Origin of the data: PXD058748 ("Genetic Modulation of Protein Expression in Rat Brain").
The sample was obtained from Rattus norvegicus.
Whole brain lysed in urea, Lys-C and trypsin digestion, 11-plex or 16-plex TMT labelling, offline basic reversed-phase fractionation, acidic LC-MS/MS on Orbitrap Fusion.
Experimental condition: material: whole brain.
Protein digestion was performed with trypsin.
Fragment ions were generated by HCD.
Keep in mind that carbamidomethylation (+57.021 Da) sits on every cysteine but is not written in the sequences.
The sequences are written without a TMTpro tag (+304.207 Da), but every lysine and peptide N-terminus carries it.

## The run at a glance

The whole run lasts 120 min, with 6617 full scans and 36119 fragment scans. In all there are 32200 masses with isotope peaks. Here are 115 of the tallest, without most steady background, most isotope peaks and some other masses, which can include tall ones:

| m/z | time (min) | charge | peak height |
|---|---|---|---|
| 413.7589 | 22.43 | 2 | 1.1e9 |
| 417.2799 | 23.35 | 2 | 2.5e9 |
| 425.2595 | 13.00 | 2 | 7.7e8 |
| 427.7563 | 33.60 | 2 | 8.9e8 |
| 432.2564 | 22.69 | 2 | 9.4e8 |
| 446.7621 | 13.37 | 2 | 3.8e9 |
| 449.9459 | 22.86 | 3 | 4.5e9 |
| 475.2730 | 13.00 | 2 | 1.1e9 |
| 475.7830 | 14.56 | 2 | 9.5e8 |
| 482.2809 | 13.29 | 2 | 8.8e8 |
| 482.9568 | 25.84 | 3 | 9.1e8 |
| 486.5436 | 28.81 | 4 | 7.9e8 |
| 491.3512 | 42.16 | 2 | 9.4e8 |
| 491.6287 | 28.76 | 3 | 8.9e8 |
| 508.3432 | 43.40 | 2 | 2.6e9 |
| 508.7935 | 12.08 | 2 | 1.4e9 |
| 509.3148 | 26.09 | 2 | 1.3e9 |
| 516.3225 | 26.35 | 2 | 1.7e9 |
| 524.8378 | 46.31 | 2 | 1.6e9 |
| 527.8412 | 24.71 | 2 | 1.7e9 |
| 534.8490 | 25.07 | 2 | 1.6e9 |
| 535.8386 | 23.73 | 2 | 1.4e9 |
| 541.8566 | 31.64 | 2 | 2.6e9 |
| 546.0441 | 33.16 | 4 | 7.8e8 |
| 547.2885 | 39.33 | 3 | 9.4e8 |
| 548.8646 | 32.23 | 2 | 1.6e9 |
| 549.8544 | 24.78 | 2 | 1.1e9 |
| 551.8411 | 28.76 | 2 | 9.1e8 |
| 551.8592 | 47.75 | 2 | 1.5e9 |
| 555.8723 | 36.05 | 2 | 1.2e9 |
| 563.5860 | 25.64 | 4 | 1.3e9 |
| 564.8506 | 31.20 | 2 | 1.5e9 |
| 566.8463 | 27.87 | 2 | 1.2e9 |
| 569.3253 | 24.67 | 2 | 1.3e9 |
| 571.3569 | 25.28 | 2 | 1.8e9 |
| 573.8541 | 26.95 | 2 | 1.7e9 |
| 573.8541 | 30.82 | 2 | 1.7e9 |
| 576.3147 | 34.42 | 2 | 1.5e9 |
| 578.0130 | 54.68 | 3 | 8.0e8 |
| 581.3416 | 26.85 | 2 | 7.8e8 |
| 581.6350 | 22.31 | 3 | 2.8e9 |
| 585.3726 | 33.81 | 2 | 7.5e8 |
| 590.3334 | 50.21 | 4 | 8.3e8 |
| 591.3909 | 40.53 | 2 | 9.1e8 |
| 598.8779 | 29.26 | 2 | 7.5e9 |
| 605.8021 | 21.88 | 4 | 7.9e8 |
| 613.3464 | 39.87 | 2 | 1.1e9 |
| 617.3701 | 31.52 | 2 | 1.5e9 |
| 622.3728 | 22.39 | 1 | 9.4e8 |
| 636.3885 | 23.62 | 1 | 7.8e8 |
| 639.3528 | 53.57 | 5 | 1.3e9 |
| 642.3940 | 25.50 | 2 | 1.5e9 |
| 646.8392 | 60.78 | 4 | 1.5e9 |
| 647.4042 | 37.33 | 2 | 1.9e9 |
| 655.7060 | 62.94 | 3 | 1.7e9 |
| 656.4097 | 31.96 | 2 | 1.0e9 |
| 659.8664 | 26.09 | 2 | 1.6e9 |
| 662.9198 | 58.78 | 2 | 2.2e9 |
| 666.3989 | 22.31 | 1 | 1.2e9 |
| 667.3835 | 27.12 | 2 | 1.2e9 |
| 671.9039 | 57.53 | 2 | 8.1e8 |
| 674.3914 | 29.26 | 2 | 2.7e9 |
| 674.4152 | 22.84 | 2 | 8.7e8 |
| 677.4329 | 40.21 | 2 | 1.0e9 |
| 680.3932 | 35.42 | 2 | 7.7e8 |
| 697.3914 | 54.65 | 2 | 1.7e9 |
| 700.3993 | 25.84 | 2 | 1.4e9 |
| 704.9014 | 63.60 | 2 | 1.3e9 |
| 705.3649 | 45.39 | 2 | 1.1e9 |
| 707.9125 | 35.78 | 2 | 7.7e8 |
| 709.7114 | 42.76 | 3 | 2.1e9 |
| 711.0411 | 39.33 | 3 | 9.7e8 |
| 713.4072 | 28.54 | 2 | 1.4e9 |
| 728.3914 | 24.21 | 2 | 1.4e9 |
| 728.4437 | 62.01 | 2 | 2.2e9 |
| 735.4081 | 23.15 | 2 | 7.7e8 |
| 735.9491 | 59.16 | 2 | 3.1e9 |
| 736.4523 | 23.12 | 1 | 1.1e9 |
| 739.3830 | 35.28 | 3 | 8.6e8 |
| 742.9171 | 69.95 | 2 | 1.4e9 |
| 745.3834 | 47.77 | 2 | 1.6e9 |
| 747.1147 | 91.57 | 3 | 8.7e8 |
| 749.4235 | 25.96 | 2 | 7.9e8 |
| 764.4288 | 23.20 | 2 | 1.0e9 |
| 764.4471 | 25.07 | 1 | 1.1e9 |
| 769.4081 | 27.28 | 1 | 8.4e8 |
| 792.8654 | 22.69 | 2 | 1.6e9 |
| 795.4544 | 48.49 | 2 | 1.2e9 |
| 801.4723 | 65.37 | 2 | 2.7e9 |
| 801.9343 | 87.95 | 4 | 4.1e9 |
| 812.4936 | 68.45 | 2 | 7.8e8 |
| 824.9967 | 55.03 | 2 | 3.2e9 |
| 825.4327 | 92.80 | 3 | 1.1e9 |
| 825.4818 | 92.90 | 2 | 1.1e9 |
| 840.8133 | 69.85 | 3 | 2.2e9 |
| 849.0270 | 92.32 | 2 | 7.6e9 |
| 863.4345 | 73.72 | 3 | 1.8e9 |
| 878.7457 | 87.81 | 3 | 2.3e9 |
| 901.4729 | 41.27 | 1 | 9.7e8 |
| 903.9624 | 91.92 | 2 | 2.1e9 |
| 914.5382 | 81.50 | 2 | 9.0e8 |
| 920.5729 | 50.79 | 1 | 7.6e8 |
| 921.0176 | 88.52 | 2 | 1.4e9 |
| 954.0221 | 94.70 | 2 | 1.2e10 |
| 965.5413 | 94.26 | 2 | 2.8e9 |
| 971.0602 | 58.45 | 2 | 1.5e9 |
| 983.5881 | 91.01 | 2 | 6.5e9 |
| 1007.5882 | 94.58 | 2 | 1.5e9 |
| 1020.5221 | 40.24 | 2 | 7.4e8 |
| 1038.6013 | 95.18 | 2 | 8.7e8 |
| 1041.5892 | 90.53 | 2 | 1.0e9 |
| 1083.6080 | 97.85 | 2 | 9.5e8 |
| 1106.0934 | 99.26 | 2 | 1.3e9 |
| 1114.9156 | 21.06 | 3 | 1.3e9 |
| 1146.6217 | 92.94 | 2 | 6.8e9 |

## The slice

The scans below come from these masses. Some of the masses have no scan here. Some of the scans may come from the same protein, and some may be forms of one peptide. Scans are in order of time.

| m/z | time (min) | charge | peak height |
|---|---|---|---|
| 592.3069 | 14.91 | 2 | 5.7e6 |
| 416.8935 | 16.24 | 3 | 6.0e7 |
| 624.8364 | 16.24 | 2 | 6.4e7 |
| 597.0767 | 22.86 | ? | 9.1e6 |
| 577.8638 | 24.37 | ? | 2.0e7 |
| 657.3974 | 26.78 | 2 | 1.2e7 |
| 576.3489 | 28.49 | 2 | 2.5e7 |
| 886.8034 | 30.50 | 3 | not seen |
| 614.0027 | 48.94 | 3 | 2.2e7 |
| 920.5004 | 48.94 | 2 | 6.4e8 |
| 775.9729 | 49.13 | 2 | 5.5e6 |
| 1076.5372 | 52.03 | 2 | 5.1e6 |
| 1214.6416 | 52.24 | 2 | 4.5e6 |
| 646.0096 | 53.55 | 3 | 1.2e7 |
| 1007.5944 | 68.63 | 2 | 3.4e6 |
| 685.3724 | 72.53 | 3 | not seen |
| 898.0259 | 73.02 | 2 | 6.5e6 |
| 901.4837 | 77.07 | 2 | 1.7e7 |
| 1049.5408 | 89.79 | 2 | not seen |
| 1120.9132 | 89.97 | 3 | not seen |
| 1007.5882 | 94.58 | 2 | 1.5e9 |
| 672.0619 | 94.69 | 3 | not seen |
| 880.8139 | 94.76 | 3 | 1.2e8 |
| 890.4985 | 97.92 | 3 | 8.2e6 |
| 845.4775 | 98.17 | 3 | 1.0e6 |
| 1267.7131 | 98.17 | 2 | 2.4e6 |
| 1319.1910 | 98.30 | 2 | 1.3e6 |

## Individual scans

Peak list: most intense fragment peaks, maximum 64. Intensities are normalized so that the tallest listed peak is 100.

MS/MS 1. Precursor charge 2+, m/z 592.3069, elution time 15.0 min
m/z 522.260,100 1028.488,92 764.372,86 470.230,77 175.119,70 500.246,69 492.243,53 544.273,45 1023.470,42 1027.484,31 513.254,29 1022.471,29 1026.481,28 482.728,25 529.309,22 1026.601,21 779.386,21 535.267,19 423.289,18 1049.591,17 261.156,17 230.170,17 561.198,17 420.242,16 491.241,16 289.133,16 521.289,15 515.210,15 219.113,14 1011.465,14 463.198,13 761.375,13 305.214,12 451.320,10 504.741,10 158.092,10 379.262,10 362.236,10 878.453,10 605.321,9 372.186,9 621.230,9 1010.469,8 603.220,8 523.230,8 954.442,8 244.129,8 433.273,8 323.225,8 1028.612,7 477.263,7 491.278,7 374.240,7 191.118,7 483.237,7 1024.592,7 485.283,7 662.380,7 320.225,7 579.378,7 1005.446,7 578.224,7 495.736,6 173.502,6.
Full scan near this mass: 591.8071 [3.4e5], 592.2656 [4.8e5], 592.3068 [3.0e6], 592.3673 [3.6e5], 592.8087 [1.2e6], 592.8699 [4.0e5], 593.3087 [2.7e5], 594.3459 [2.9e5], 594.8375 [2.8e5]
Candidates:
  DANSSVMR: 0.99
Protein: Transportin 3 (Tnpo3, D4AAM0)
Interpreted peaks:
y1 +R 175.119
y7 764.372
b1 +D 420.242
b2 +A 491.278
b3 +N 605.321
b5 +SS 779.386
b6 +V 878.453
y1-NH3 158.092
y2-NH3 289.133
b5-H2O 761.375
tag ion 305.214

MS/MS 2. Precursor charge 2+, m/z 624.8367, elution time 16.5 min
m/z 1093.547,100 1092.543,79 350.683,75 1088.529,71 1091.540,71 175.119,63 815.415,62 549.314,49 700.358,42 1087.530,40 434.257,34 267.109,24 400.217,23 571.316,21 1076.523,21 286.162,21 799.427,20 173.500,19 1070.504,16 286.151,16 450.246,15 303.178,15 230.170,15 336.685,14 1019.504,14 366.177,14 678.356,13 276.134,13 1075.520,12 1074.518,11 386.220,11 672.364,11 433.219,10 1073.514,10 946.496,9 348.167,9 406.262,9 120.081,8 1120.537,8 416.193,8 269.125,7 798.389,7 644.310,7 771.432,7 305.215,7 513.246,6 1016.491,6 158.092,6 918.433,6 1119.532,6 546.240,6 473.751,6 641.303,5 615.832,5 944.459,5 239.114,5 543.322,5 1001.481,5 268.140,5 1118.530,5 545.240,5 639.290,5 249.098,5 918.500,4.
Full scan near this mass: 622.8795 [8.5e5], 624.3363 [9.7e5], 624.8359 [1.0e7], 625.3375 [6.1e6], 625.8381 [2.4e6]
Candidates:
  EHEVFQR: 0.99
Protein: DnaJ homolog subfamily A member 2 (Dnaja2, O35824)
Interpreted peaks:
y1 +R 175.119
y2 +Q 303.178
y3 +F 450.246
y4 +V 549.314
y5 +E 678.356
y6 +H 815.415
b1 +E 434.257
b2 +H 571.316
b3 +E 700.358
b4 +V 799.427
b4(2+) 400.217
b5 +F 946.496
b5(2+) 473.751
y1-NH3 158.092
y2-NH3 286.151
y3-NH3 433.219
y6-NH3 798.389
a1 406.262
a2 543.322
a3 672.364
a4 771.432
a5 918.500
precursor-H2O(2+) 615.832
internal HEV-H2O 348.167
internal HEV 366.177
internal HEVF 513.246
immonium F 120.081
tag ion 305.215

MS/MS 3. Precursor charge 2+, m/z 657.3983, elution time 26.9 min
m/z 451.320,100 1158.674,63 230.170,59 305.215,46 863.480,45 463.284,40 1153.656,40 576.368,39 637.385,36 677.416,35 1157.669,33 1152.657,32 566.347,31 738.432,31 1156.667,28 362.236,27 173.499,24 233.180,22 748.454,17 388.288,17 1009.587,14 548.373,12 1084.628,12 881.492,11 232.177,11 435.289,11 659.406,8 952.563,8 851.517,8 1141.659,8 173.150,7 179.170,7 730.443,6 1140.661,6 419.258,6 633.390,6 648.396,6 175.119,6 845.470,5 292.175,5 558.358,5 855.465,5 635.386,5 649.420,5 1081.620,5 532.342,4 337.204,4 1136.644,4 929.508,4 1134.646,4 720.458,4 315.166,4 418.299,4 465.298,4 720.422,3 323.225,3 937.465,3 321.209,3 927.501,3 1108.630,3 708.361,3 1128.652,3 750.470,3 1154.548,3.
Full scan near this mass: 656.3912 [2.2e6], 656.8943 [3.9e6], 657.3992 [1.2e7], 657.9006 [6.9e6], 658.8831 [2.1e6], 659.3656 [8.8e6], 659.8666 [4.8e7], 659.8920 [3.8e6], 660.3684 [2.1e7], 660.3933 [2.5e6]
Candidates:
  GTLTADK: 0.99
Protein: Probable tRNA(His) guanylyltransferase (Thg1l, Q5M965)
Interpreted peaks:
y1 +K 451.320
y2 +D 566.347
y3 +A 637.385
y4 +T 738.432
y5 +L 851.517
y6 +T 952.563
b1 +G 362.236
b2 +T 463.284
b3 +L 576.368
b4 +T 677.416
b5 +A 748.454
b6 +D 863.480
y4-H2O 720.422
b3-H2O 558.358
b4-H2O 659.406
b5-H2O 730.443
b6-H2O 845.470
a2 435.289
a3 548.373
a4 649.420
a5 720.458
precursor-H2O(2+) 648.396
tag ion 305.215

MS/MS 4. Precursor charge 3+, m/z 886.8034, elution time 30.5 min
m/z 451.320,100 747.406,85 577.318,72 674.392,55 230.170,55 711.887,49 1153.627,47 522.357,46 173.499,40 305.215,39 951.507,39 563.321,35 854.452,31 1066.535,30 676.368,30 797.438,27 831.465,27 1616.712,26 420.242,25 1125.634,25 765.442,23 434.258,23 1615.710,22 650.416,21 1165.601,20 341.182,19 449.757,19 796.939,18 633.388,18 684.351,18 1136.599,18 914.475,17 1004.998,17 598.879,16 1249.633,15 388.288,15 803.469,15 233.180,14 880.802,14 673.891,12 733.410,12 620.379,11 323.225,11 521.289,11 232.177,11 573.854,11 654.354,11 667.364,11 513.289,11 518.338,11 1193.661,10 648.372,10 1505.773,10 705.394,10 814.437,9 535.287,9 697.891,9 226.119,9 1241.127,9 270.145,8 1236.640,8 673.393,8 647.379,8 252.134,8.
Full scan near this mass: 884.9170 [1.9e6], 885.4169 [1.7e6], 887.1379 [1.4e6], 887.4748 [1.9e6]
Candidates:
  GREPSPPQPTAAVDGEDQAK: 0.99
Protein: Pre-B-cell leukemia transcription factor-interacting protein 1 (Pbxip1, A2VD12)
Interpreted peaks:
y1 +K 451.320
y2 +A 522.357
y3 +Q 650.416
y4 +D 765.442
y6 +GE 951.507
y7 +D 1066.535
y8 +V 1165.601
y9 +A 1236.640
y12 +PTA 1505.773
y15(2+) +PPQ 914.475
b2 +GR 518.338
b3 +E 647.379
b5 +PS 831.465
b7(2+) +PP 513.289
b8 +Q 1153.627
b8(2+) 577.318
b10(2+) +PT 676.368
b11(2+) +A 711.887
b12(2+) +A 747.406
b13(2+) +V 796.939
b14(2+) +D 854.452
b17(2+) +GED 1004.998
y3-NH3 633.388
b5-NH3 814.437
b8-NH3 1136.599
b10-H2O(2+) 667.364
a5 803.469
a8 1125.634
precursor-H2O(3+) 880.802
internal PQ 226.119
internal PTA-H2O 252.134
internal PTA 270.145
internal PTAA 341.182
tag ion 305.215
b13(2+) isotope 797.438

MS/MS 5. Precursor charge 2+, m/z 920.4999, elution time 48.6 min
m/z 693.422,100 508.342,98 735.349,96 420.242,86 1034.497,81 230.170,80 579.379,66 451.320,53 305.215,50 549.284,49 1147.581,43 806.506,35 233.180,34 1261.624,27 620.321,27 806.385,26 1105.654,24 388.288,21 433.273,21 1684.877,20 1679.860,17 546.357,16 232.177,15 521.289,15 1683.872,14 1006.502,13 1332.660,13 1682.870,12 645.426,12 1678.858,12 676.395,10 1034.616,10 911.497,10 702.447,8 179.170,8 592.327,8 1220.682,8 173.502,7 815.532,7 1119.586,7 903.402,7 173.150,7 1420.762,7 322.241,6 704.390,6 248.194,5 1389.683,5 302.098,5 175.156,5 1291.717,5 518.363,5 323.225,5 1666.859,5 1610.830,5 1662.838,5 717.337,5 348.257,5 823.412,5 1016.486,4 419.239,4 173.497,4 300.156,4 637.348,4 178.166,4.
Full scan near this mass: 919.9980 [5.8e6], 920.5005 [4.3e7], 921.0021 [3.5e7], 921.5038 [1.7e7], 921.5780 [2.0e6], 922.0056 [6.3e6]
Candidates:
  DEADADLINAGK: 0.99
Protein: Succinyl-CoA:3-ketoacid coenzyme A transferase 1, mitochondrial (Oxct1, B2GV06)
Interpreted peaks:
y1 +K 451.320
y2 +G 508.342
y3 +A 579.379
y4 +N 693.422
y5 +I 806.506
y7 +DL 1034.616
y8 +A 1105.654
y9 +D 1220.682
y10 +A 1291.717
y11 +E 1420.762
b1 +D 420.242
b2 +E 549.284
b3 +A 620.321
b4 +D 735.349
b5 +A 806.385
b7 +DL 1034.497
b8 +I 1147.581
b9 +N 1261.624
b10 +A 1332.660
b11 +G 1389.683
y4-NH3 676.395
b4-H2O 717.337
b6-H2O 903.402
b7-H2O 1016.486
a2 521.289
a3 592.327
a7 1006.502
a8 1119.586
precursor-H2O(2+) 911.497
internal ADL 300.156
internal DAD 302.098
tag ion 305.215

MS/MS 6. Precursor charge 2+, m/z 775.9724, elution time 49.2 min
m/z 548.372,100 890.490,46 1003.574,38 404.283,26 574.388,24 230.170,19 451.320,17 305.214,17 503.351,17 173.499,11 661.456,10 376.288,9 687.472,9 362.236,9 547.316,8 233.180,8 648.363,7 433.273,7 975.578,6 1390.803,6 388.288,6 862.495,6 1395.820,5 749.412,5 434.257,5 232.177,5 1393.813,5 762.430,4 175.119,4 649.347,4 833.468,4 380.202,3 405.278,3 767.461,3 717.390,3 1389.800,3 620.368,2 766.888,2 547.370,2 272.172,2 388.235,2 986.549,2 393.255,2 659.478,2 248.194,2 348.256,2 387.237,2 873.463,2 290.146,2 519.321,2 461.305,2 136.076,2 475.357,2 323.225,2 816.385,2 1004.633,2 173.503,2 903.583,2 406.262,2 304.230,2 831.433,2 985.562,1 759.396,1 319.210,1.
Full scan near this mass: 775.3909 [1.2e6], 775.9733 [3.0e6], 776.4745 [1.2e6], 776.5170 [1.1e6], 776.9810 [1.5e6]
Candidates:
  GANTELLPK: 0.99
Protein: D-aminoacyl-tRNA deacylase 2 (Dtd2, A6HBI1)
Interpreted peaks:
y1 +K 451.320
y2 +P 548.372
y3 +L 661.456
y5 +EL 903.583
y6 +T 1004.633
b1 +G 362.236
b2 +A 433.273
b3 +N 547.316
b4 +T 648.363
b6 +EL 890.490
b7 +L 1003.574
b5-H2O 759.396
b6-NH3 873.463
b7-H2O 985.562
b7-NH3 986.549
a2 405.278
a3 519.321
a4 620.368
a6 862.495
a7 975.578
precursor-NH3(2+) 767.461
tag ion 305.214

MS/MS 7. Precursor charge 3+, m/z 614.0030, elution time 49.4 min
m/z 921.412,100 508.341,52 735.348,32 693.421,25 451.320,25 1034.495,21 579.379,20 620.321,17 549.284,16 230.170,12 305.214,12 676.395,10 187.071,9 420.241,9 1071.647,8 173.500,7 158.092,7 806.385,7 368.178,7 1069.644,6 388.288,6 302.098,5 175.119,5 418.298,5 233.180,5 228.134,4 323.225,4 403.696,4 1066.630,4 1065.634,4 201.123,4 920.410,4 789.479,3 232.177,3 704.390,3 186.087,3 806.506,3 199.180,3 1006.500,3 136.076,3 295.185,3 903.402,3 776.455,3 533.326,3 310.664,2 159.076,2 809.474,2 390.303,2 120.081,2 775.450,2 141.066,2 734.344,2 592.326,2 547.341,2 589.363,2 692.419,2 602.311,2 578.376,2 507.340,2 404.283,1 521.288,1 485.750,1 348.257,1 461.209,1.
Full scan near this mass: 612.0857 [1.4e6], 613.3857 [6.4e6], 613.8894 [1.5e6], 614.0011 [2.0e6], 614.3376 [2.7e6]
Same neutral mass as scan 5, at another charge. Recurring here: scan 5's b4, b5, b7, y1, y2, y3, y4 and y5.
Candidates:
  DEADADLINAGK: 0.99
Protein: Succinyl-CoA:3-ketoacid coenzyme A transferase 1, mitochondrial (Oxct1, B2GV06)
Interpreted peaks:
y1 +K 451.320
y2 +G 508.341
y3 +A 579.379
y4 +N 693.421
y5 +I 806.506
b1 +D 420.241
b2 +E 549.284
b3 +A 620.321
b4 +D 735.348
b5 +A 806.385
b6 +D 921.412
b7 +L 1034.495
y4-NH3 676.395
y5-NH3 789.479
b3-H2O 602.311
b6-H2O 903.402
a2 521.288
a3 592.326
a7 1006.500
internal NA-CO 158.092
internal AD-CO 159.076
internal NA 186.087
internal AD 187.071
internal IN 228.134
internal DAD 302.098
tag ion 305.214

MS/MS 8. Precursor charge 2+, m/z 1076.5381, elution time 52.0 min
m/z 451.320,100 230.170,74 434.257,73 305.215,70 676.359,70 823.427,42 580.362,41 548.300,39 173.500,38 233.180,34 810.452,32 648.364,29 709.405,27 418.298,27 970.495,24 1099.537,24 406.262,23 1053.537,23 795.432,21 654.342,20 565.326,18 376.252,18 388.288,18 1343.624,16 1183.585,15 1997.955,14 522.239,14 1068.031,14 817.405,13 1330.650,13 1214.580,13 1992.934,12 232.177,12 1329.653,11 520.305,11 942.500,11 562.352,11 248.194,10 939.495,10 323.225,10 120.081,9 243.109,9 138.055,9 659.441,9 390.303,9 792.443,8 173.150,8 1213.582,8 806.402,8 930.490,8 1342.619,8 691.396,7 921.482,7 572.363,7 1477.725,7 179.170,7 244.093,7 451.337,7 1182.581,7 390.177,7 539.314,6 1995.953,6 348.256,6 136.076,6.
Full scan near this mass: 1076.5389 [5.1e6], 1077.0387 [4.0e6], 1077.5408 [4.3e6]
Candidates:
  ENQFFENETEEK: 0.99
Protein: Discs large MAGUK scaffold protein 2 (Dlg2, A0A8I5ZK38)
Interpreted peaks:
y1 +K 451.320
y2 +E 580.362
y3 +E 709.405
y4 +T 810.452
y5 +E 939.495
y6 +N 1053.537
y7 +E 1182.581
y8 +F 1329.653
b1 +E 434.257
b2 +N 548.300
b3 +Q 676.359
b4 +F 823.427
b5 +F 970.495
b6 +E 1099.537
b7 +N 1213.582
b8 +E 1342.619
y2-H2O 562.352
y3-H2O 691.396
y4-H2O 792.443
y5-H2O 921.482
b4-NH3 806.402
a1 406.262
a2 520.305
a3 648.364
a4 795.432
a5 942.500
precursor-NH3(2+) 1068.031
internal NQ 243.109
internal EN 244.093
internal NQF 390.177
immonium F 120.081
tag ion 305.215
y8 isotope 1330.650

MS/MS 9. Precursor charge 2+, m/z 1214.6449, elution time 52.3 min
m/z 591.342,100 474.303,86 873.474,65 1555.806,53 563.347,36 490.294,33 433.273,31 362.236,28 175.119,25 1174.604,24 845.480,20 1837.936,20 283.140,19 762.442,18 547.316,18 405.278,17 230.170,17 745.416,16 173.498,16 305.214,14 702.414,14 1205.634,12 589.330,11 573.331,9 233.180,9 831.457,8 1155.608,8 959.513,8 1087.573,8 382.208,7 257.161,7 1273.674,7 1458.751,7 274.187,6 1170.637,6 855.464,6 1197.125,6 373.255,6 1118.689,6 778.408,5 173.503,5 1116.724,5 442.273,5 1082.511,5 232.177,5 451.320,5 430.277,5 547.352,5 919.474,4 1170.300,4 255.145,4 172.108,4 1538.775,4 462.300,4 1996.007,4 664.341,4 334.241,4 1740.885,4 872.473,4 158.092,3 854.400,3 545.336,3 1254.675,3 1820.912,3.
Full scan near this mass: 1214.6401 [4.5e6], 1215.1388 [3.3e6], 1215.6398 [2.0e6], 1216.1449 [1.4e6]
Candidates:
  GAGTPGQPGQVSQQELDTVVR: 0.99
Protein: Protein ERGIC-53 (Lman1, Q62902)
Interpreted peaks:
y1 +R 175.119
y2 +V 274.187
y3 +V 373.255
y4 +T 474.303
y5 +D 589.330
y6 +L 702.414
y7 +E 831.457
y8 +Q 959.513
y9 +Q 1087.573
y10 +S 1174.604
y11 +V 1273.674
y13 +GQ 1458.751
y14 +P 1555.806
y14(2+) 778.408
y16 +GQ 1740.885
y17 +P 1837.936
y17(2+) 919.474
y19 +GT 1996.007
b1 +G 362.236
b2 +A 433.273
b3 +G 490.294
b4 +T 591.342
b6 +PG 745.416
b7 +Q 873.474
b10 +PGQ 1155.608
b11 +V 1254.675
y1-NH3 158.092
y2-NH3 257.161
y14-NH3 1538.775
y17-NH3 1820.912
b4-H2O 573.331
b7-H2O 855.464
a1 334.241
a2 405.278
a3 462.300
a4 563.347
a7 845.480
precursor-H2O(2+) 1205.634
internal PGQ 283.140
internal PGQV 382.208
tag ion 305.214

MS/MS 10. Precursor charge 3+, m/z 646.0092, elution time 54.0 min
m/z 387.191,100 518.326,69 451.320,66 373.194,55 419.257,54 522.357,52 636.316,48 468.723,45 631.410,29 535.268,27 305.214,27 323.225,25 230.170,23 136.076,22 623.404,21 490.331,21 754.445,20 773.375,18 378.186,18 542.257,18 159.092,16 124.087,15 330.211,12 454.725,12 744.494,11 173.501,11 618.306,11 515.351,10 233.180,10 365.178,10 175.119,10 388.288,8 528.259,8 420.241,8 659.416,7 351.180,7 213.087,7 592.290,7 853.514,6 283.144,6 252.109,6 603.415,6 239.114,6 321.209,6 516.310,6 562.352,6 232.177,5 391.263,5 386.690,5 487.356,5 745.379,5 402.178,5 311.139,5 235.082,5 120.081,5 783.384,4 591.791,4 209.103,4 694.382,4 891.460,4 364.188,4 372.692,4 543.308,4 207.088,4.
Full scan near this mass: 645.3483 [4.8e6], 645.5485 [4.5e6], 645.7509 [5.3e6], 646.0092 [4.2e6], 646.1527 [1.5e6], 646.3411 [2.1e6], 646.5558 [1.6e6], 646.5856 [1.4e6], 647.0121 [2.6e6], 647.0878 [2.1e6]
Candidates:
  DDTHYFVMTAK: 0.99
Protein: F-actin monooxygenase (Mical3, A0A8I6A4K7)
Interpreted peaks:
y1 +K 451.320
y2 +A 522.357
y3 +T 623.404
y4 +M 754.445
y5 +V 853.514
b1 +D 420.241
b2 +D 535.268
b3 +T 636.316
b4 +H 773.375
b4(2+) 387.191
b5(2+) +Y 468.723
b6(2+) +F 542.257
b7(2+) +V 591.791
b3-H2O 618.306
b4-H2O(2+) 378.186
a4 745.379
internal TH 239.114
internal YF-CO 283.144
internal YF 311.139
internal THY 402.178
immonium F 120.081
immonium Y 136.076
tag ion 305.214

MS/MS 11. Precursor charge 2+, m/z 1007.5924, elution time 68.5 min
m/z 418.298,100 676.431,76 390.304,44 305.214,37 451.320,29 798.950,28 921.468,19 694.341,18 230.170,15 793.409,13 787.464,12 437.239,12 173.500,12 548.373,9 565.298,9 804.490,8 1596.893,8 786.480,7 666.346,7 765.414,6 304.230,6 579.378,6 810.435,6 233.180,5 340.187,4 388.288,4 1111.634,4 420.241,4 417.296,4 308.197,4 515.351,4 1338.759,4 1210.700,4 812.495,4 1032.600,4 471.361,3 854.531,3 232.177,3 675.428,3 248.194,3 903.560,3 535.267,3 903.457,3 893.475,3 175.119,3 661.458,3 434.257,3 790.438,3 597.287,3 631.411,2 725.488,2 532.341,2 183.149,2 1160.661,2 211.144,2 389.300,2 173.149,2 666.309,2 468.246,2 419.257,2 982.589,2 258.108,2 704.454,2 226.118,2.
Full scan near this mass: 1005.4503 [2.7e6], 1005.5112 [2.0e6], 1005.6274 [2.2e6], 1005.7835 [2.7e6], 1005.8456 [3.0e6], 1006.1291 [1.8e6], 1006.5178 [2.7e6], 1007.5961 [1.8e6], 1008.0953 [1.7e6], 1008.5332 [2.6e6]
Candidates:
  LPPLEQEVQPQK: 0.99
Protein: F-actin monooxygenase (Mical3, A0A8I6A4K7)
Interpreted peaks:
y1 +K 451.320
y2 +Q 579.378
y3 +P 676.431
y4 +Q 804.490
y5 +V 903.560
y6 +E 1032.600
y7 +Q 1160.661
y11 1596.893
y11(2+) 798.950
b1 +L 418.298
b2 +P 515.351
b4 +PL 725.488
b5 +E 854.531
b6 +Q 982.589
b7 +E 1111.634
b8 +V 1210.700
b9 +Q 1338.759
y4-H2O 786.480
y4-NH3 787.464
y11-NH3(2+) 790.438
a1 390.304
internal PL-CO 183.149
internal PL 211.144
internal QP 226.118
internal EQ 258.108
internal PPL 308.197
internal PLE 340.187
internal PPLE 437.239
internal PLEQ 468.246
internal PPLEQ 565.298
internal PLEQE 597.287
internal PPLEQE 694.341
tag ion 305.214

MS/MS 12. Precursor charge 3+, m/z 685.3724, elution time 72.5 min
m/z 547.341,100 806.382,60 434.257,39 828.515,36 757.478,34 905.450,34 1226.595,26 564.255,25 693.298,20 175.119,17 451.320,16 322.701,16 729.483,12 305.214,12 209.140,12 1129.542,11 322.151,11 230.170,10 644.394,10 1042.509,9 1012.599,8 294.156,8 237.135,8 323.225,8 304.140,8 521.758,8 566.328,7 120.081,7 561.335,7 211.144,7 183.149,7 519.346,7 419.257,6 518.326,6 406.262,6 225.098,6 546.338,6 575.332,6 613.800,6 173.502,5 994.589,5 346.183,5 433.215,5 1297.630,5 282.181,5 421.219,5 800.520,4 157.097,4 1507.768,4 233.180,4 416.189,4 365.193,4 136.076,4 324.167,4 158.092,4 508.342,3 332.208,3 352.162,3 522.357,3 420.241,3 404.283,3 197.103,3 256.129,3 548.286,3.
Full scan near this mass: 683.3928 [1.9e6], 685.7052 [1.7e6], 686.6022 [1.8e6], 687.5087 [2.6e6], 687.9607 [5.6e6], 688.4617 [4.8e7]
Candidates:
  ELPIAPSHVLEMSGNR: 0.99
Protein: RNA-binding protein 33 (Rbm33, D3ZTA8)
Interpreted peaks:
y1 +R 175.119
y3 +GN 346.183
y4 +S 433.215
y5 +M 564.255
y6 +E 693.298
y7 +L 806.382
y8 +V 905.450
y9 +H 1042.509
y9(2+) 521.758
y10 +S 1129.542
y11 +P 1226.595
y11(2+) 613.800
y12 +A 1297.630
y14 +PI 1507.768
b1 +E 434.257
b2 +L 547.341
b3 +P 644.394
b4 +I 757.478
b5 +A 828.515
b7 +PS 1012.599
b8(2+) +H 575.332
y1-NH3 158.092
y4-NH3 416.189
b7-H2O 994.589
b8-H2O(2+) 566.328
a1 406.262
a2 519.346
a4 729.483
a5 800.520
internal LP-CO 183.149
internal SH-CO 197.103
internal HV-CO 209.140
internal LP 211.144
internal SH 225.098
internal HV 237.135
internal APS 256.129
internal PIA 282.181
internal PSH-H2O 304.140
internal PSH 322.151
internal SHV 324.167
internal PSHV 421.219
tag ion 305.214

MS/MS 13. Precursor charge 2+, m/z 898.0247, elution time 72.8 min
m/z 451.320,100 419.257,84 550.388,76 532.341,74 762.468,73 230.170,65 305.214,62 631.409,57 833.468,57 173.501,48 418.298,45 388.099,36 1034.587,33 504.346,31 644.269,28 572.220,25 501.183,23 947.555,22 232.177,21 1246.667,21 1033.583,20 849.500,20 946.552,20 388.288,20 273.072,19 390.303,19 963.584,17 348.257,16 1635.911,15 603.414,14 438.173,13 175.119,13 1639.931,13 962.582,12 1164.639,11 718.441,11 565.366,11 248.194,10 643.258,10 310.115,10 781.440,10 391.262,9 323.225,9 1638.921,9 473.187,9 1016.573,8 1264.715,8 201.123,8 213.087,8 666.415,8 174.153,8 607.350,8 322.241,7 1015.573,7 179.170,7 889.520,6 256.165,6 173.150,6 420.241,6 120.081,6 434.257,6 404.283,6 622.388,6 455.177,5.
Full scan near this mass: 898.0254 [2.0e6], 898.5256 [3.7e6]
Candidates:
  NLVSDLSPDVK: 0.99
Protein: Serpin family A member 4 (Serpina4, A0ABK0LIE8)
Interpreted peaks:
y1 +K 451.320
y2 +V 550.388
y4 +PD 762.468
y5 +S 849.500
y6 +L 962.582
y8 +SD 1164.639
b1 +N 419.257
b2 +L 532.341
b3 +V 631.409
b4 +S 718.441
b5 +D 833.468
b6 +L 946.552
b7 +S 1033.583
b7-H2O 1015.573
a1 391.262
a2 504.346
a3 603.414
precursor-NH3(2+) 889.520
internal LS 201.123
internal PD 213.087
tag ion 305.214
b6 isotope 947.555
b7-H2O isotope 1016.573

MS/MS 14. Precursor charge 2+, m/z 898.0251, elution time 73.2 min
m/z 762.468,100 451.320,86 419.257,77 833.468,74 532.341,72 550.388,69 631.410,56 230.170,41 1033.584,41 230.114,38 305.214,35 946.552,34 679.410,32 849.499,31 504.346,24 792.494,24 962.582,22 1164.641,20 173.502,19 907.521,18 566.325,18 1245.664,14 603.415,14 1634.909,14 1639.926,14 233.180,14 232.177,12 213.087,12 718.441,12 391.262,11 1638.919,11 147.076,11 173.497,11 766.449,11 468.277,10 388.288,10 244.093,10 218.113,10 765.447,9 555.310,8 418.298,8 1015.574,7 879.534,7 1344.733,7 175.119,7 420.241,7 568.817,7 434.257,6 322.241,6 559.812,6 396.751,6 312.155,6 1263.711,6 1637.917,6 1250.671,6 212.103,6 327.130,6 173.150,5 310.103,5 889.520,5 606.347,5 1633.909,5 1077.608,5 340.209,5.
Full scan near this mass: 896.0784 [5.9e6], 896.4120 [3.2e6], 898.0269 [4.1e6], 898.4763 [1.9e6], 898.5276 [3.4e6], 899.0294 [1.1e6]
Same precursor as scan 13 and at about the same time. Recurring here: that scan's b6, b7, y1, y2, y4, y5, y6 and y8.
Candidates:
  NLVSDLSPDVK: 0.99
Protein: Serpin family A member 4 (Serpina4, A0ABK0LIE8)
Interpreted peaks:
y1 +K 451.320
y2 +V 550.388
y4 +PD 762.468
y5 +S 849.499
y6 +L 962.582
y7 +D 1077.608
y8 +S 1164.641
y9 +V 1263.711
b1 +N 419.257
b2 +L 532.341
b3 +V 631.410
b4 +S 718.441
b5 +D 833.468
b6 +L 946.552
b7 +S 1033.584
b9 +PD 1245.664
b10 +V 1344.733
b7-H2O 1015.574
a1 391.262
a2 504.346
a3 603.415
precursor-NH3(2+) 889.520
internal PD 213.087
internal PDV 312.155
tag ion 305.214

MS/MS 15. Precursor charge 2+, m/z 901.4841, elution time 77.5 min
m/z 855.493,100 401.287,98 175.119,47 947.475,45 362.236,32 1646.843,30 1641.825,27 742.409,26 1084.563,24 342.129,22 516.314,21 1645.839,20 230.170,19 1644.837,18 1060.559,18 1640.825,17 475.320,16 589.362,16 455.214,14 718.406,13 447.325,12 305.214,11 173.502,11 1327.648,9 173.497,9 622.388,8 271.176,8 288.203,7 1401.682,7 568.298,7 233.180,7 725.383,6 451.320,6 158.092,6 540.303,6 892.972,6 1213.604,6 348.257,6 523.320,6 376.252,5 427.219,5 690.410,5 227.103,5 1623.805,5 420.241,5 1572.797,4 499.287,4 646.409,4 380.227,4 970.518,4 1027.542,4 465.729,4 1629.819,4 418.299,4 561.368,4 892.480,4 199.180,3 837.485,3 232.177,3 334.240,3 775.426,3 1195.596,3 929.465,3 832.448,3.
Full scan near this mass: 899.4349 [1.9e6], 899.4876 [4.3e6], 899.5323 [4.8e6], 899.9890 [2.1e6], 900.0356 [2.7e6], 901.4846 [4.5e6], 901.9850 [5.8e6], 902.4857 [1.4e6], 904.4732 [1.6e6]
Candidates:
  GINEGGDLPEDLLR: 0.99
Protein: Cytohesin-2 (Cyth2, P63035)
Interpreted peaks:
y1 +R 175.119
y2 +L 288.203
y3 +L 401.287
y4 +D 516.314
y6 +PE 742.409
y7 +L 855.493
y8 +D 970.518
y9 +G 1027.542
y10 +G 1084.563
y11 +E 1213.604
y12 +N 1327.648
b1 +G 362.236
b2 +I 475.320
b3 +N 589.362
b4 +E 718.406
b5 +G 775.426
b6 +G 832.448
b7 +D 947.475
b8 +L 1060.559
b11 +PED 1401.682
y1-NH3 158.092
y2-NH3 271.176
y4-NH3 499.287
y6-NH3 725.383
y7-H2O 837.485
y11-H2O 1195.596
b7-H2O 929.465
a1 334.240
a2 447.325
a3 561.368
a4 690.410
precursor-H2O(2+) 892.480
precursor-NH3(2+) 892.972
internal PE 227.103
internal PED 342.129
internal DLPE 455.214
internal PEDLL 568.298
tag ion 305.214

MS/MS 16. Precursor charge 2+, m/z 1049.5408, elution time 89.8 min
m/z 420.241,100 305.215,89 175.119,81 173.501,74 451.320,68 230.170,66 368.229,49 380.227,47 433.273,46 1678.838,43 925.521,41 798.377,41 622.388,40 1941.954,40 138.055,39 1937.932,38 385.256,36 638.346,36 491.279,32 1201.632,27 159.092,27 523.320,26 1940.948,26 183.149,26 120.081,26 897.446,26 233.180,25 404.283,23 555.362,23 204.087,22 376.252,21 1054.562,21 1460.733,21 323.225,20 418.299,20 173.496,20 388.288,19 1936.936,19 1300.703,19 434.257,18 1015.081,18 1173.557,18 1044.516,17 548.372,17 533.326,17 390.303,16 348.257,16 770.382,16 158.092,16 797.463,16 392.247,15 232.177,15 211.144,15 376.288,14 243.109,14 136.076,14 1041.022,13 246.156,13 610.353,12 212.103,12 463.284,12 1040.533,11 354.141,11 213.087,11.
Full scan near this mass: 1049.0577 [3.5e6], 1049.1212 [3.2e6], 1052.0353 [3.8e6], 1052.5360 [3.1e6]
Candidates:
  DAFCVFEQNQGLPLR: 0.99
Protein: Amine oxidase [copper-containing] 3 (Aoc3, O08590)
Interpreted peaks:
y1 +R 175.119
y3 +PL 385.256
y5 +GL 555.362
y7 +NQ 797.463
y8 +Q 925.521
y9 +E 1054.562
y10 +F 1201.632
y11 +V 1300.703
y12 +C 1460.733
y14 +AF 1678.838
b1 +D 420.241
b2 +A 491.279
b3 +F 638.346
b4 +C 798.377
b5 +V 897.446
b6 +F 1044.516
b7 +E 1173.557
y1-NH3 158.092
y3-NH3 368.229
a1 392.247
a2 463.284
a3 610.353
a4 770.382
precursor-H2O(2+) 1040.533
precursor-NH3(2+) 1041.022
internal LP-CO 183.149
internal LP 211.144
internal QN 243.109
immonium F 120.081
tag ion 305.215

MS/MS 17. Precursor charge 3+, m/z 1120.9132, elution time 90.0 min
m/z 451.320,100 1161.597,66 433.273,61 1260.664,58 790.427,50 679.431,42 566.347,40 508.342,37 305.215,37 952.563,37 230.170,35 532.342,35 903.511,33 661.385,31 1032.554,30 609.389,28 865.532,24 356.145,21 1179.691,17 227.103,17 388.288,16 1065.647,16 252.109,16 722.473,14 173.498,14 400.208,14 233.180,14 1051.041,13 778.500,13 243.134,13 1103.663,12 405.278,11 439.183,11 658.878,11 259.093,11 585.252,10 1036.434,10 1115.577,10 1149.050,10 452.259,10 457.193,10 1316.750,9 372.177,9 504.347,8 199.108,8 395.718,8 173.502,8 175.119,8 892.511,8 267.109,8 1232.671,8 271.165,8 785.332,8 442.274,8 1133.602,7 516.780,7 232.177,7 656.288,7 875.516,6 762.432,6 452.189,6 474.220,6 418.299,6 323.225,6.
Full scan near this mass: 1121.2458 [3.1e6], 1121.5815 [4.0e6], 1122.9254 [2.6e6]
Candidates:
  QVEELEEVPEETQAEHNLSSVLDK: 0.99
Protein: F-actin monooxygenase (Mical3, A0A8I6A4K7)
Interpreted peaks:
y1 +K 451.320
y2 +D 566.347
y3 +L 679.431
y4 +V 778.500
y5 +S 865.532
y6 +S 952.563
y7 +L 1065.647
y8 +N 1179.691
y9 +H 1316.750
y9(2+) 658.878
y16(2+) 1051.041
b1 +Q 433.273
b2 +V 532.342
b3 +E 661.385
b4 +E 790.427
b5 +L 903.511
b6 +E 1032.554
b7 +E 1161.597
b8 +V 1260.664
a1 405.278
a2 504.347
a4 762.432
a5 875.516
a7 1133.602
a8 1232.671
internal PE-CO 199.108
internal PE 227.103
internal EL 243.134
internal HN 252.109
internal EE 259.093
internal EH 267.109
internal PEE 356.145
internal EEL 372.177
internal AEHN 452.189
internal PEET 457.193
internal PEETQ 585.252
internal PEETQA 656.288
tag ion 305.215

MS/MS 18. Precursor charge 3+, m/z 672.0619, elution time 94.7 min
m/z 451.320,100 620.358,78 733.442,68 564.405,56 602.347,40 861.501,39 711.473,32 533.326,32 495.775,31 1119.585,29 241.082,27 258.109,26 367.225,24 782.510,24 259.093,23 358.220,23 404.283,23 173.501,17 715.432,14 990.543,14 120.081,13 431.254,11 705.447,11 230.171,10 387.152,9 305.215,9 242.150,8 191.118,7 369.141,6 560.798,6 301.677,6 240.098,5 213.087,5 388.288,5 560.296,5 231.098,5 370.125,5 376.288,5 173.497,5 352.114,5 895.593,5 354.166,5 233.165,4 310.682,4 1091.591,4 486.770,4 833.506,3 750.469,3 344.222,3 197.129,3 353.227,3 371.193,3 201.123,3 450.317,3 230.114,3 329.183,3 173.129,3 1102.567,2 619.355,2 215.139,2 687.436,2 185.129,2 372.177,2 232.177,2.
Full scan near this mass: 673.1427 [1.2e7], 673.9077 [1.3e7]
Candidates:
  VESLQEEIAFLK: 0.99
Protein: Vimentin (Vim, P31000)
Interpreted peaks:
y1 +K 451.320
y2 +L 564.405
y3 +F 711.473
y4 +A 782.510
y5 +I 895.593
b1 +V 404.283
b2 +E 533.326
b3 +S 620.358
b4 +L 733.442
b5 +Q 861.501
b6 +E 990.543
b7 +E 1119.585
b3-H2O 602.347
b4-H2O 715.432
b7-NH3 1102.567
a1 376.288
a4 705.447
a5 833.506
a7 1091.591
internal SL-CO 173.129
internal IA 185.129
internal SL 201.123
internal QE-CO 230.114
internal EE-CO 231.098
internal QE-H2O 240.098
internal EE-H2O 241.082
internal LQ 242.150
internal QE 258.109
internal EE 259.093
internal SLQ 329.183
internal EEI-H2O 354.166
internal QEE-H2O 369.141
internal LQE 371.193
internal EEI 372.177
internal QEE 387.152
immonium F 120.081
tag ion 305.215

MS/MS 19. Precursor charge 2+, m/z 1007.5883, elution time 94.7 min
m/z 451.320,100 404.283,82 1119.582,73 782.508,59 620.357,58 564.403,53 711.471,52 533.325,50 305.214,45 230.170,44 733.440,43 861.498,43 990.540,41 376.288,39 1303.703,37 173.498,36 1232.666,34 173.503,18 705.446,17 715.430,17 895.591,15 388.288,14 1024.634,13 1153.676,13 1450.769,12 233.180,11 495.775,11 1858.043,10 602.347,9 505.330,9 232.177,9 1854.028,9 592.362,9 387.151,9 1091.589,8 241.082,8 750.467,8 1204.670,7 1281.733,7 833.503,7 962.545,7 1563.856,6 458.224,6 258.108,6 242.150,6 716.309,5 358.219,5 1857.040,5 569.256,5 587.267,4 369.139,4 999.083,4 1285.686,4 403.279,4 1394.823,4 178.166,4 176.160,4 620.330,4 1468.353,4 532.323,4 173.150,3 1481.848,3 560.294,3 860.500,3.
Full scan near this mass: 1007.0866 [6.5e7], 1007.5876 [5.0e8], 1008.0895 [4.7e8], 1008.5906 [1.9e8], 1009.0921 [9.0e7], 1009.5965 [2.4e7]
Same neutral mass as scan 18, at another charge and at about the same time. Shared peaks include that scan's b5, b6, b7, y1, y2, y3, y4 and y5.
Candidates:
  VESLQEEIAFLK: 0.99
Protein: Vimentin (Vim, P31000)
Interpreted peaks:
y1 +K 451.320
y2 +L 564.403
y3 +F 711.471
y4 +A 782.508
y5 +I 895.591
y6 +E 1024.634
y7 +E 1153.676
y8 +Q 1281.733
y9 +L 1394.823
y10 +S 1481.848
b1 +V 404.283
b2 +E 533.325
b3 +S 620.357
b4 +L 733.440
b5 +Q 861.498
b6 +E 990.540
b7 +E 1119.582
b8 +I 1232.666
b9 +A 1303.703
b10 +F 1450.769
b11 +L 1563.856
b3-H2O 602.347
b4-H2O 715.430
b9-H2O 1285.686
a1 376.288
a2 505.330
a3 592.362
a4 705.446
a5 833.503
a6 962.545
a7 1091.589
a8 1204.670
precursor-NH3(2+) 999.083
internal LQ 242.150
internal QE 258.108
internal QEE-H2O 369.139
internal QEE 387.151
internal ESLQ 458.224
tag ion 305.214

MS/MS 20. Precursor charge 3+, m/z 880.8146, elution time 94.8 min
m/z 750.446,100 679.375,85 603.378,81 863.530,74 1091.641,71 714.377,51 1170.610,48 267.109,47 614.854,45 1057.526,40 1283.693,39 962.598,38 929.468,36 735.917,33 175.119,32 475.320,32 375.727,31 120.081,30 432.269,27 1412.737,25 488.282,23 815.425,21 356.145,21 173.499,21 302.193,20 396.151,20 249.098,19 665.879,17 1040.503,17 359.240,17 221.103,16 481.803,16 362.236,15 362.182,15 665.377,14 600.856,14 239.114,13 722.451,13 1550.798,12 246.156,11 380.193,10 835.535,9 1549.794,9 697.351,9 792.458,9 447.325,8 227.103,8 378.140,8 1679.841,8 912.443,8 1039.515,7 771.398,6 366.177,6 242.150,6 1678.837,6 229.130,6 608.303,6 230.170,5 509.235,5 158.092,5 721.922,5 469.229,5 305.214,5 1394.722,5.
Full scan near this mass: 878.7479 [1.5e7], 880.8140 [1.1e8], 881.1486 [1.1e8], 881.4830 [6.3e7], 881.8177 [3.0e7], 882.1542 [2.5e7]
Candidates:
  GIQFLVEHELLQNTPEEIAR: 0.99
Protein: Cytohesin-2 (Cyth2, P63035)
Interpreted peaks:
y1 +R 175.119
y2 +A 246.156
y3 +I 359.240
y4 +E 488.282
y6 +PE 714.377
y7 +T 815.425
y8 +N 929.468
y9 +Q 1057.526
y10 +L 1170.610
y11 +L 1283.693
y12 +E 1412.737
y13 +H 1549.794
y14 +E 1678.837
b1 +G 362.236
b2 +I 475.320
b3 +Q 603.378
b4 +F 750.446
b5 +L 863.530
b6 +V 962.598
b7 +E 1091.641
b8(2+) +H 614.854
b9(2+) +E 679.375
b10(2+) +L 735.917
b11(2+) +L 792.458
y1-NH3 158.092
y2-NH3 229.130
y6-NH3 697.351
y8-NH3 912.443
y9-H2O 1039.515
y9-NH3 1040.503
y12-H2O 1394.722
a2 447.325
a4 722.451
a5 835.535
internal PE 227.103
internal EH-CO 239.114
internal IQ 242.150
internal EH-H2O 249.098
internal EH 267.109
internal PEE 356.145
internal HEL-H2O 362.182
internal VEH 366.177
internal EHE-H2O 378.140
internal HEL 380.193
internal EHE 396.151
internal PEEI 469.229
internal EHEL 509.235
immonium F 120.081
tag ion 305.214
y13 isotope 1550.798
y14 isotope 1679.841

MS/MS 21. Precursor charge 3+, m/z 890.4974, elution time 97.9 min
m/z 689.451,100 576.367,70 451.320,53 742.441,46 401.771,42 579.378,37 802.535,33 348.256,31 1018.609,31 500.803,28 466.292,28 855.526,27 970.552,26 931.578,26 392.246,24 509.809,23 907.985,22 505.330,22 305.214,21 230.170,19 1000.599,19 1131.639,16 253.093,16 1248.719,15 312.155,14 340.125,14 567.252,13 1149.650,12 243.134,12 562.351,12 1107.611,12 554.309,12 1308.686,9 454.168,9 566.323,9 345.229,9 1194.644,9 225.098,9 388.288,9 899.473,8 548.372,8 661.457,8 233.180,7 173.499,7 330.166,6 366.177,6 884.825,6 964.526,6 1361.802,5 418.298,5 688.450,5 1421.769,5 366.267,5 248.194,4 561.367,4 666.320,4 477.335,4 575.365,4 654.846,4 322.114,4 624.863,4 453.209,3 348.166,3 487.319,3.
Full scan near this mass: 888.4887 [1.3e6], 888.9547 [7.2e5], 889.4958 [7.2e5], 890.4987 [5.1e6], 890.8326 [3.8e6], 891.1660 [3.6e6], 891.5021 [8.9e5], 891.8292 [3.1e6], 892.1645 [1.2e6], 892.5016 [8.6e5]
Candidates:
  SLAILESMVLNSHDLYQK: 0.99
Protein: Engulfment and cell motility 1 (Elmo1, G8CYZ7)
Interpreted peaks:
y1 +K 451.320
y2 +Q 579.378
y3 +Y 742.441
y4 +L 855.526
y5 +D 970.552
y6 +H 1107.611
y6(2+) 554.309
y7 +S 1194.644
y8 +N 1308.686
y8(2+) 654.846
y9 +L 1421.769
b1 +S 392.246
b2 +L 505.330
b3 +A 576.367
b4 +I 689.451
b5 +L 802.535
b6 +E 931.578
b7 +S 1018.609
b8 +M 1149.650
b9 +V 1248.719
b10 +L 1361.802
b14(2+) 907.985
b15(2+) +L 964.526
y2-H2O 561.367
y2-NH3 562.351
b2-H2O 487.319
b7-H2O 1000.599
b8-H2O 1131.639
b14-NH3(2+) 899.473
a2 477.335
a3 548.372
a4 661.457
precursor-NH3(3+) 884.825
internal SH 225.098
internal LE 243.134
internal HD 253.093
internal LES-H2O 312.155
internal SHD-H2O 322.114
internal LES 330.166
internal SHD 340.125
internal HDL 366.177
internal SHDL 453.209
internal NSHD 454.168
tag ion 305.214

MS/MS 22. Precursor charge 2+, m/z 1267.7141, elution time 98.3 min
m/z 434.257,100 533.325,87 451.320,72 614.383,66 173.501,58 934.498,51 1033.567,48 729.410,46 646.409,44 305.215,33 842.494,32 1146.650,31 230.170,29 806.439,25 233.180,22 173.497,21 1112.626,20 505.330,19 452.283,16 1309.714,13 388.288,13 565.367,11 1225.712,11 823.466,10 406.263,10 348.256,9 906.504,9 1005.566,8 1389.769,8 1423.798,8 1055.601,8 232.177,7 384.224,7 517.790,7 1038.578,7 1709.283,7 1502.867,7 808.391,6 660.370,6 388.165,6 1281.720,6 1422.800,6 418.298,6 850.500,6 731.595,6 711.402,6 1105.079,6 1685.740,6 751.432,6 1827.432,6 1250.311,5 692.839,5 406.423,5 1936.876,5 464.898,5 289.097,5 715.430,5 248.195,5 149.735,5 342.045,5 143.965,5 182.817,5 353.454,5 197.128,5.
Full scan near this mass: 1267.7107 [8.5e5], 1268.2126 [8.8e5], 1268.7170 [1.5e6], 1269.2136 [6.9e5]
Candidates:
  EVICQVLYLGNVIDYK: 0.99
Protein: OX-2 membrane glycoprotein (Cd200, P04218)
Interpreted peaks:
y1 +K 451.320
y2 +Y 614.383
y3 +D 729.410
y4 +I 842.494
y6 +NV 1055.601
y7 +G 1112.626
y8 +L 1225.712
y10(2+) +LY 751.432
b1 +E 434.257
b2 +V 533.325
b3 +I 646.409
b4 +C 806.439
b5 +Q 934.498
b6 +V 1033.567
b7 +L 1146.650
b8 +Y 1309.714
b9 +L 1422.800
y3-H2O 711.402
y6-NH3 1038.578
a1 406.263
a2 505.330
a5 906.504
a6 1005.566
a8 1281.720
internal CQ 289.097
internal LGNV 384.224
internal CQV 388.165
tag ion 305.215
b9 isotope 1423.798

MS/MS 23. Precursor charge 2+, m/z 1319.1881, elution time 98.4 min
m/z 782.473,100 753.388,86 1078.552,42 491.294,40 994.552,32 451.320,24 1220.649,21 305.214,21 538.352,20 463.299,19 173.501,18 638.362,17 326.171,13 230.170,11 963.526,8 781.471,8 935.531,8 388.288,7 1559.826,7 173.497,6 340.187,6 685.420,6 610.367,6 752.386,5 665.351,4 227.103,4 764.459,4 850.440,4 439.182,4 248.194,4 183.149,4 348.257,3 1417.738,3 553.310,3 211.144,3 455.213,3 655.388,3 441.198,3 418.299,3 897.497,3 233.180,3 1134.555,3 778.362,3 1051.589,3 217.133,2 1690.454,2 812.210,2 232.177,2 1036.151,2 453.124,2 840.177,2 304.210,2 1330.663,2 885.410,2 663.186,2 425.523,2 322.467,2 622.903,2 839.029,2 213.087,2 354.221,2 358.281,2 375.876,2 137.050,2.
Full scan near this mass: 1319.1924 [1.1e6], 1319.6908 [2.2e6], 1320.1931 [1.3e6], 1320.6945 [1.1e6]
Candidates:
  WFDPLDPLEPEPDPFSK: 0.99
Protein: Signal-induced proliferation-associated 1 like 3 (Sipa1l3, F1LYG2)
Interpreted peaks:
y1 +K 451.320
y2 +S 538.352
y3 +F 685.420
y4 +P 782.473
y5 +D 897.497
y6 +P 994.552
y8 +PE 1220.649
y11 +PLE 1559.826
b1 +W 491.294
b2 +F 638.362
b3 +D 753.388
b4 +P 850.440
b5 +L 963.526
b6 +D 1078.552
b9 +PLE 1417.738
y4-H2O 764.459
a1 463.299
a2 610.367
a5 935.531
internal PL-CO 183.149
internal PL 211.144
internal DP 213.087
internal EP 227.103
internal DPL 326.171
internal PLE 340.187
internal PEPD 439.182
internal DPLD 441.198
internal DPLE 455.213
internal PLDPLE 665.351
tag ion 305.214

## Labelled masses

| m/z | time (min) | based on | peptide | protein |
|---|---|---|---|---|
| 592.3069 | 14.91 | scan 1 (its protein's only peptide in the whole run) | DANSSVMR | Tnpo3 (rests on one peptide) |
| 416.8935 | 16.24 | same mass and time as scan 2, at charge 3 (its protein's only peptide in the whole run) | EHEVFQR | Dnaja2 (rests on one peptide) |
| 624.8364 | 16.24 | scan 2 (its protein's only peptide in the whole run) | EHEVFQR | Dnaja2 (rests on one peptide) |
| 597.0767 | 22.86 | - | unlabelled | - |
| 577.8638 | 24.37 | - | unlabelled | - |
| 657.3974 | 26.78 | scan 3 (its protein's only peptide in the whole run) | GTLTADK | Thg1l (rests on one peptide) |
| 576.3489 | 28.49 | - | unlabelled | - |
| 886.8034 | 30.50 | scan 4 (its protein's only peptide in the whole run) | GREPSPPQPTAAVDGEDQAK | Pbxip1 (rests on one peptide) |
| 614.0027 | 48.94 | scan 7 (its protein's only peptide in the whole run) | DEADADLINAGK | Oxct1 (rests on one peptide) |
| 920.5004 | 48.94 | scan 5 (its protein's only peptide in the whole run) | DEADADLINAGK | Oxct1 (rests on one peptide) |
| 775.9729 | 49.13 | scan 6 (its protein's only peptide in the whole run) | GANTELLPK | Dtd2 (rests on one peptide) |
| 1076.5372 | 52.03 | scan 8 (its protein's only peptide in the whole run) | ENQFFENETEEK | Dlg2 (rests on one peptide) |
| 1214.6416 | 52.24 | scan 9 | GAGTPGQPGQVSQQELDTVVR | Lman1 |
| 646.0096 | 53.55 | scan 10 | DDTHYFVMTAK | Mical3 |
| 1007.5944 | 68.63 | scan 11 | LPPLEQEVQPQK | Mical3 |
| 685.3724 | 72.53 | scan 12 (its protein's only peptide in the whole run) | ELPIAPSHVLEMSGNR | Rbm33 (rests on one peptide) |
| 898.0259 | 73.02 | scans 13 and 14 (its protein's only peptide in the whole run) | NLVSDLSPDVK | Serpina4 (rests on one peptide) |
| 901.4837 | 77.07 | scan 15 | GINEGGDLPEDLLR | Cyth2 |
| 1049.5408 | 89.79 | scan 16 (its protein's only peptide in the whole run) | DAFCVFEQNQGLPLR | Aoc3 (rests on one peptide) |
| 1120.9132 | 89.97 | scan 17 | QVEELEEVPEETQAEHNLSSVLDK | Mical3 |
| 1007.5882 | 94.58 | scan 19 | VESLQEEIAFLK | Vim |
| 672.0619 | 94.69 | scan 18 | VESLQEEIAFLK | Vim |
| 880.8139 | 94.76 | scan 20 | GIQFLVEHELLQNTPEEIAR | Cyth2 |
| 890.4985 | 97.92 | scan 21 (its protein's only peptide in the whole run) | SLAILESMVLNSHDLYQK | Elmo1 (rests on one peptide) |
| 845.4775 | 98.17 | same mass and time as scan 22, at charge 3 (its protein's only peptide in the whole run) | EVICQVLYLGNVIDYK | Cd200 (rests on one peptide) |
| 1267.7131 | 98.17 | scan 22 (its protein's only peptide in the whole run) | EVICQVLYLGNVIDYK | Cd200 (rests on one peptide) |
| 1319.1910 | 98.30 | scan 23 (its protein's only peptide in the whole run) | WFDPLDPLEPEPDPFSK | Sipa1l3 (rests on one peptide) |

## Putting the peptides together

- Scans 10, 11 and 17: 3 peptides of F-actin monooxygenase (Mical3, A0A8I6A4K7). These scans cover residues 294-304, 1054-1077 and 1770-1781 of its 2200 residues.
- Scans 15 and 20: 2 peptides of Cytohesin-2 (Cyth2, P63035). These scans cover residues 79-98 and 219-232 of its 400 residues.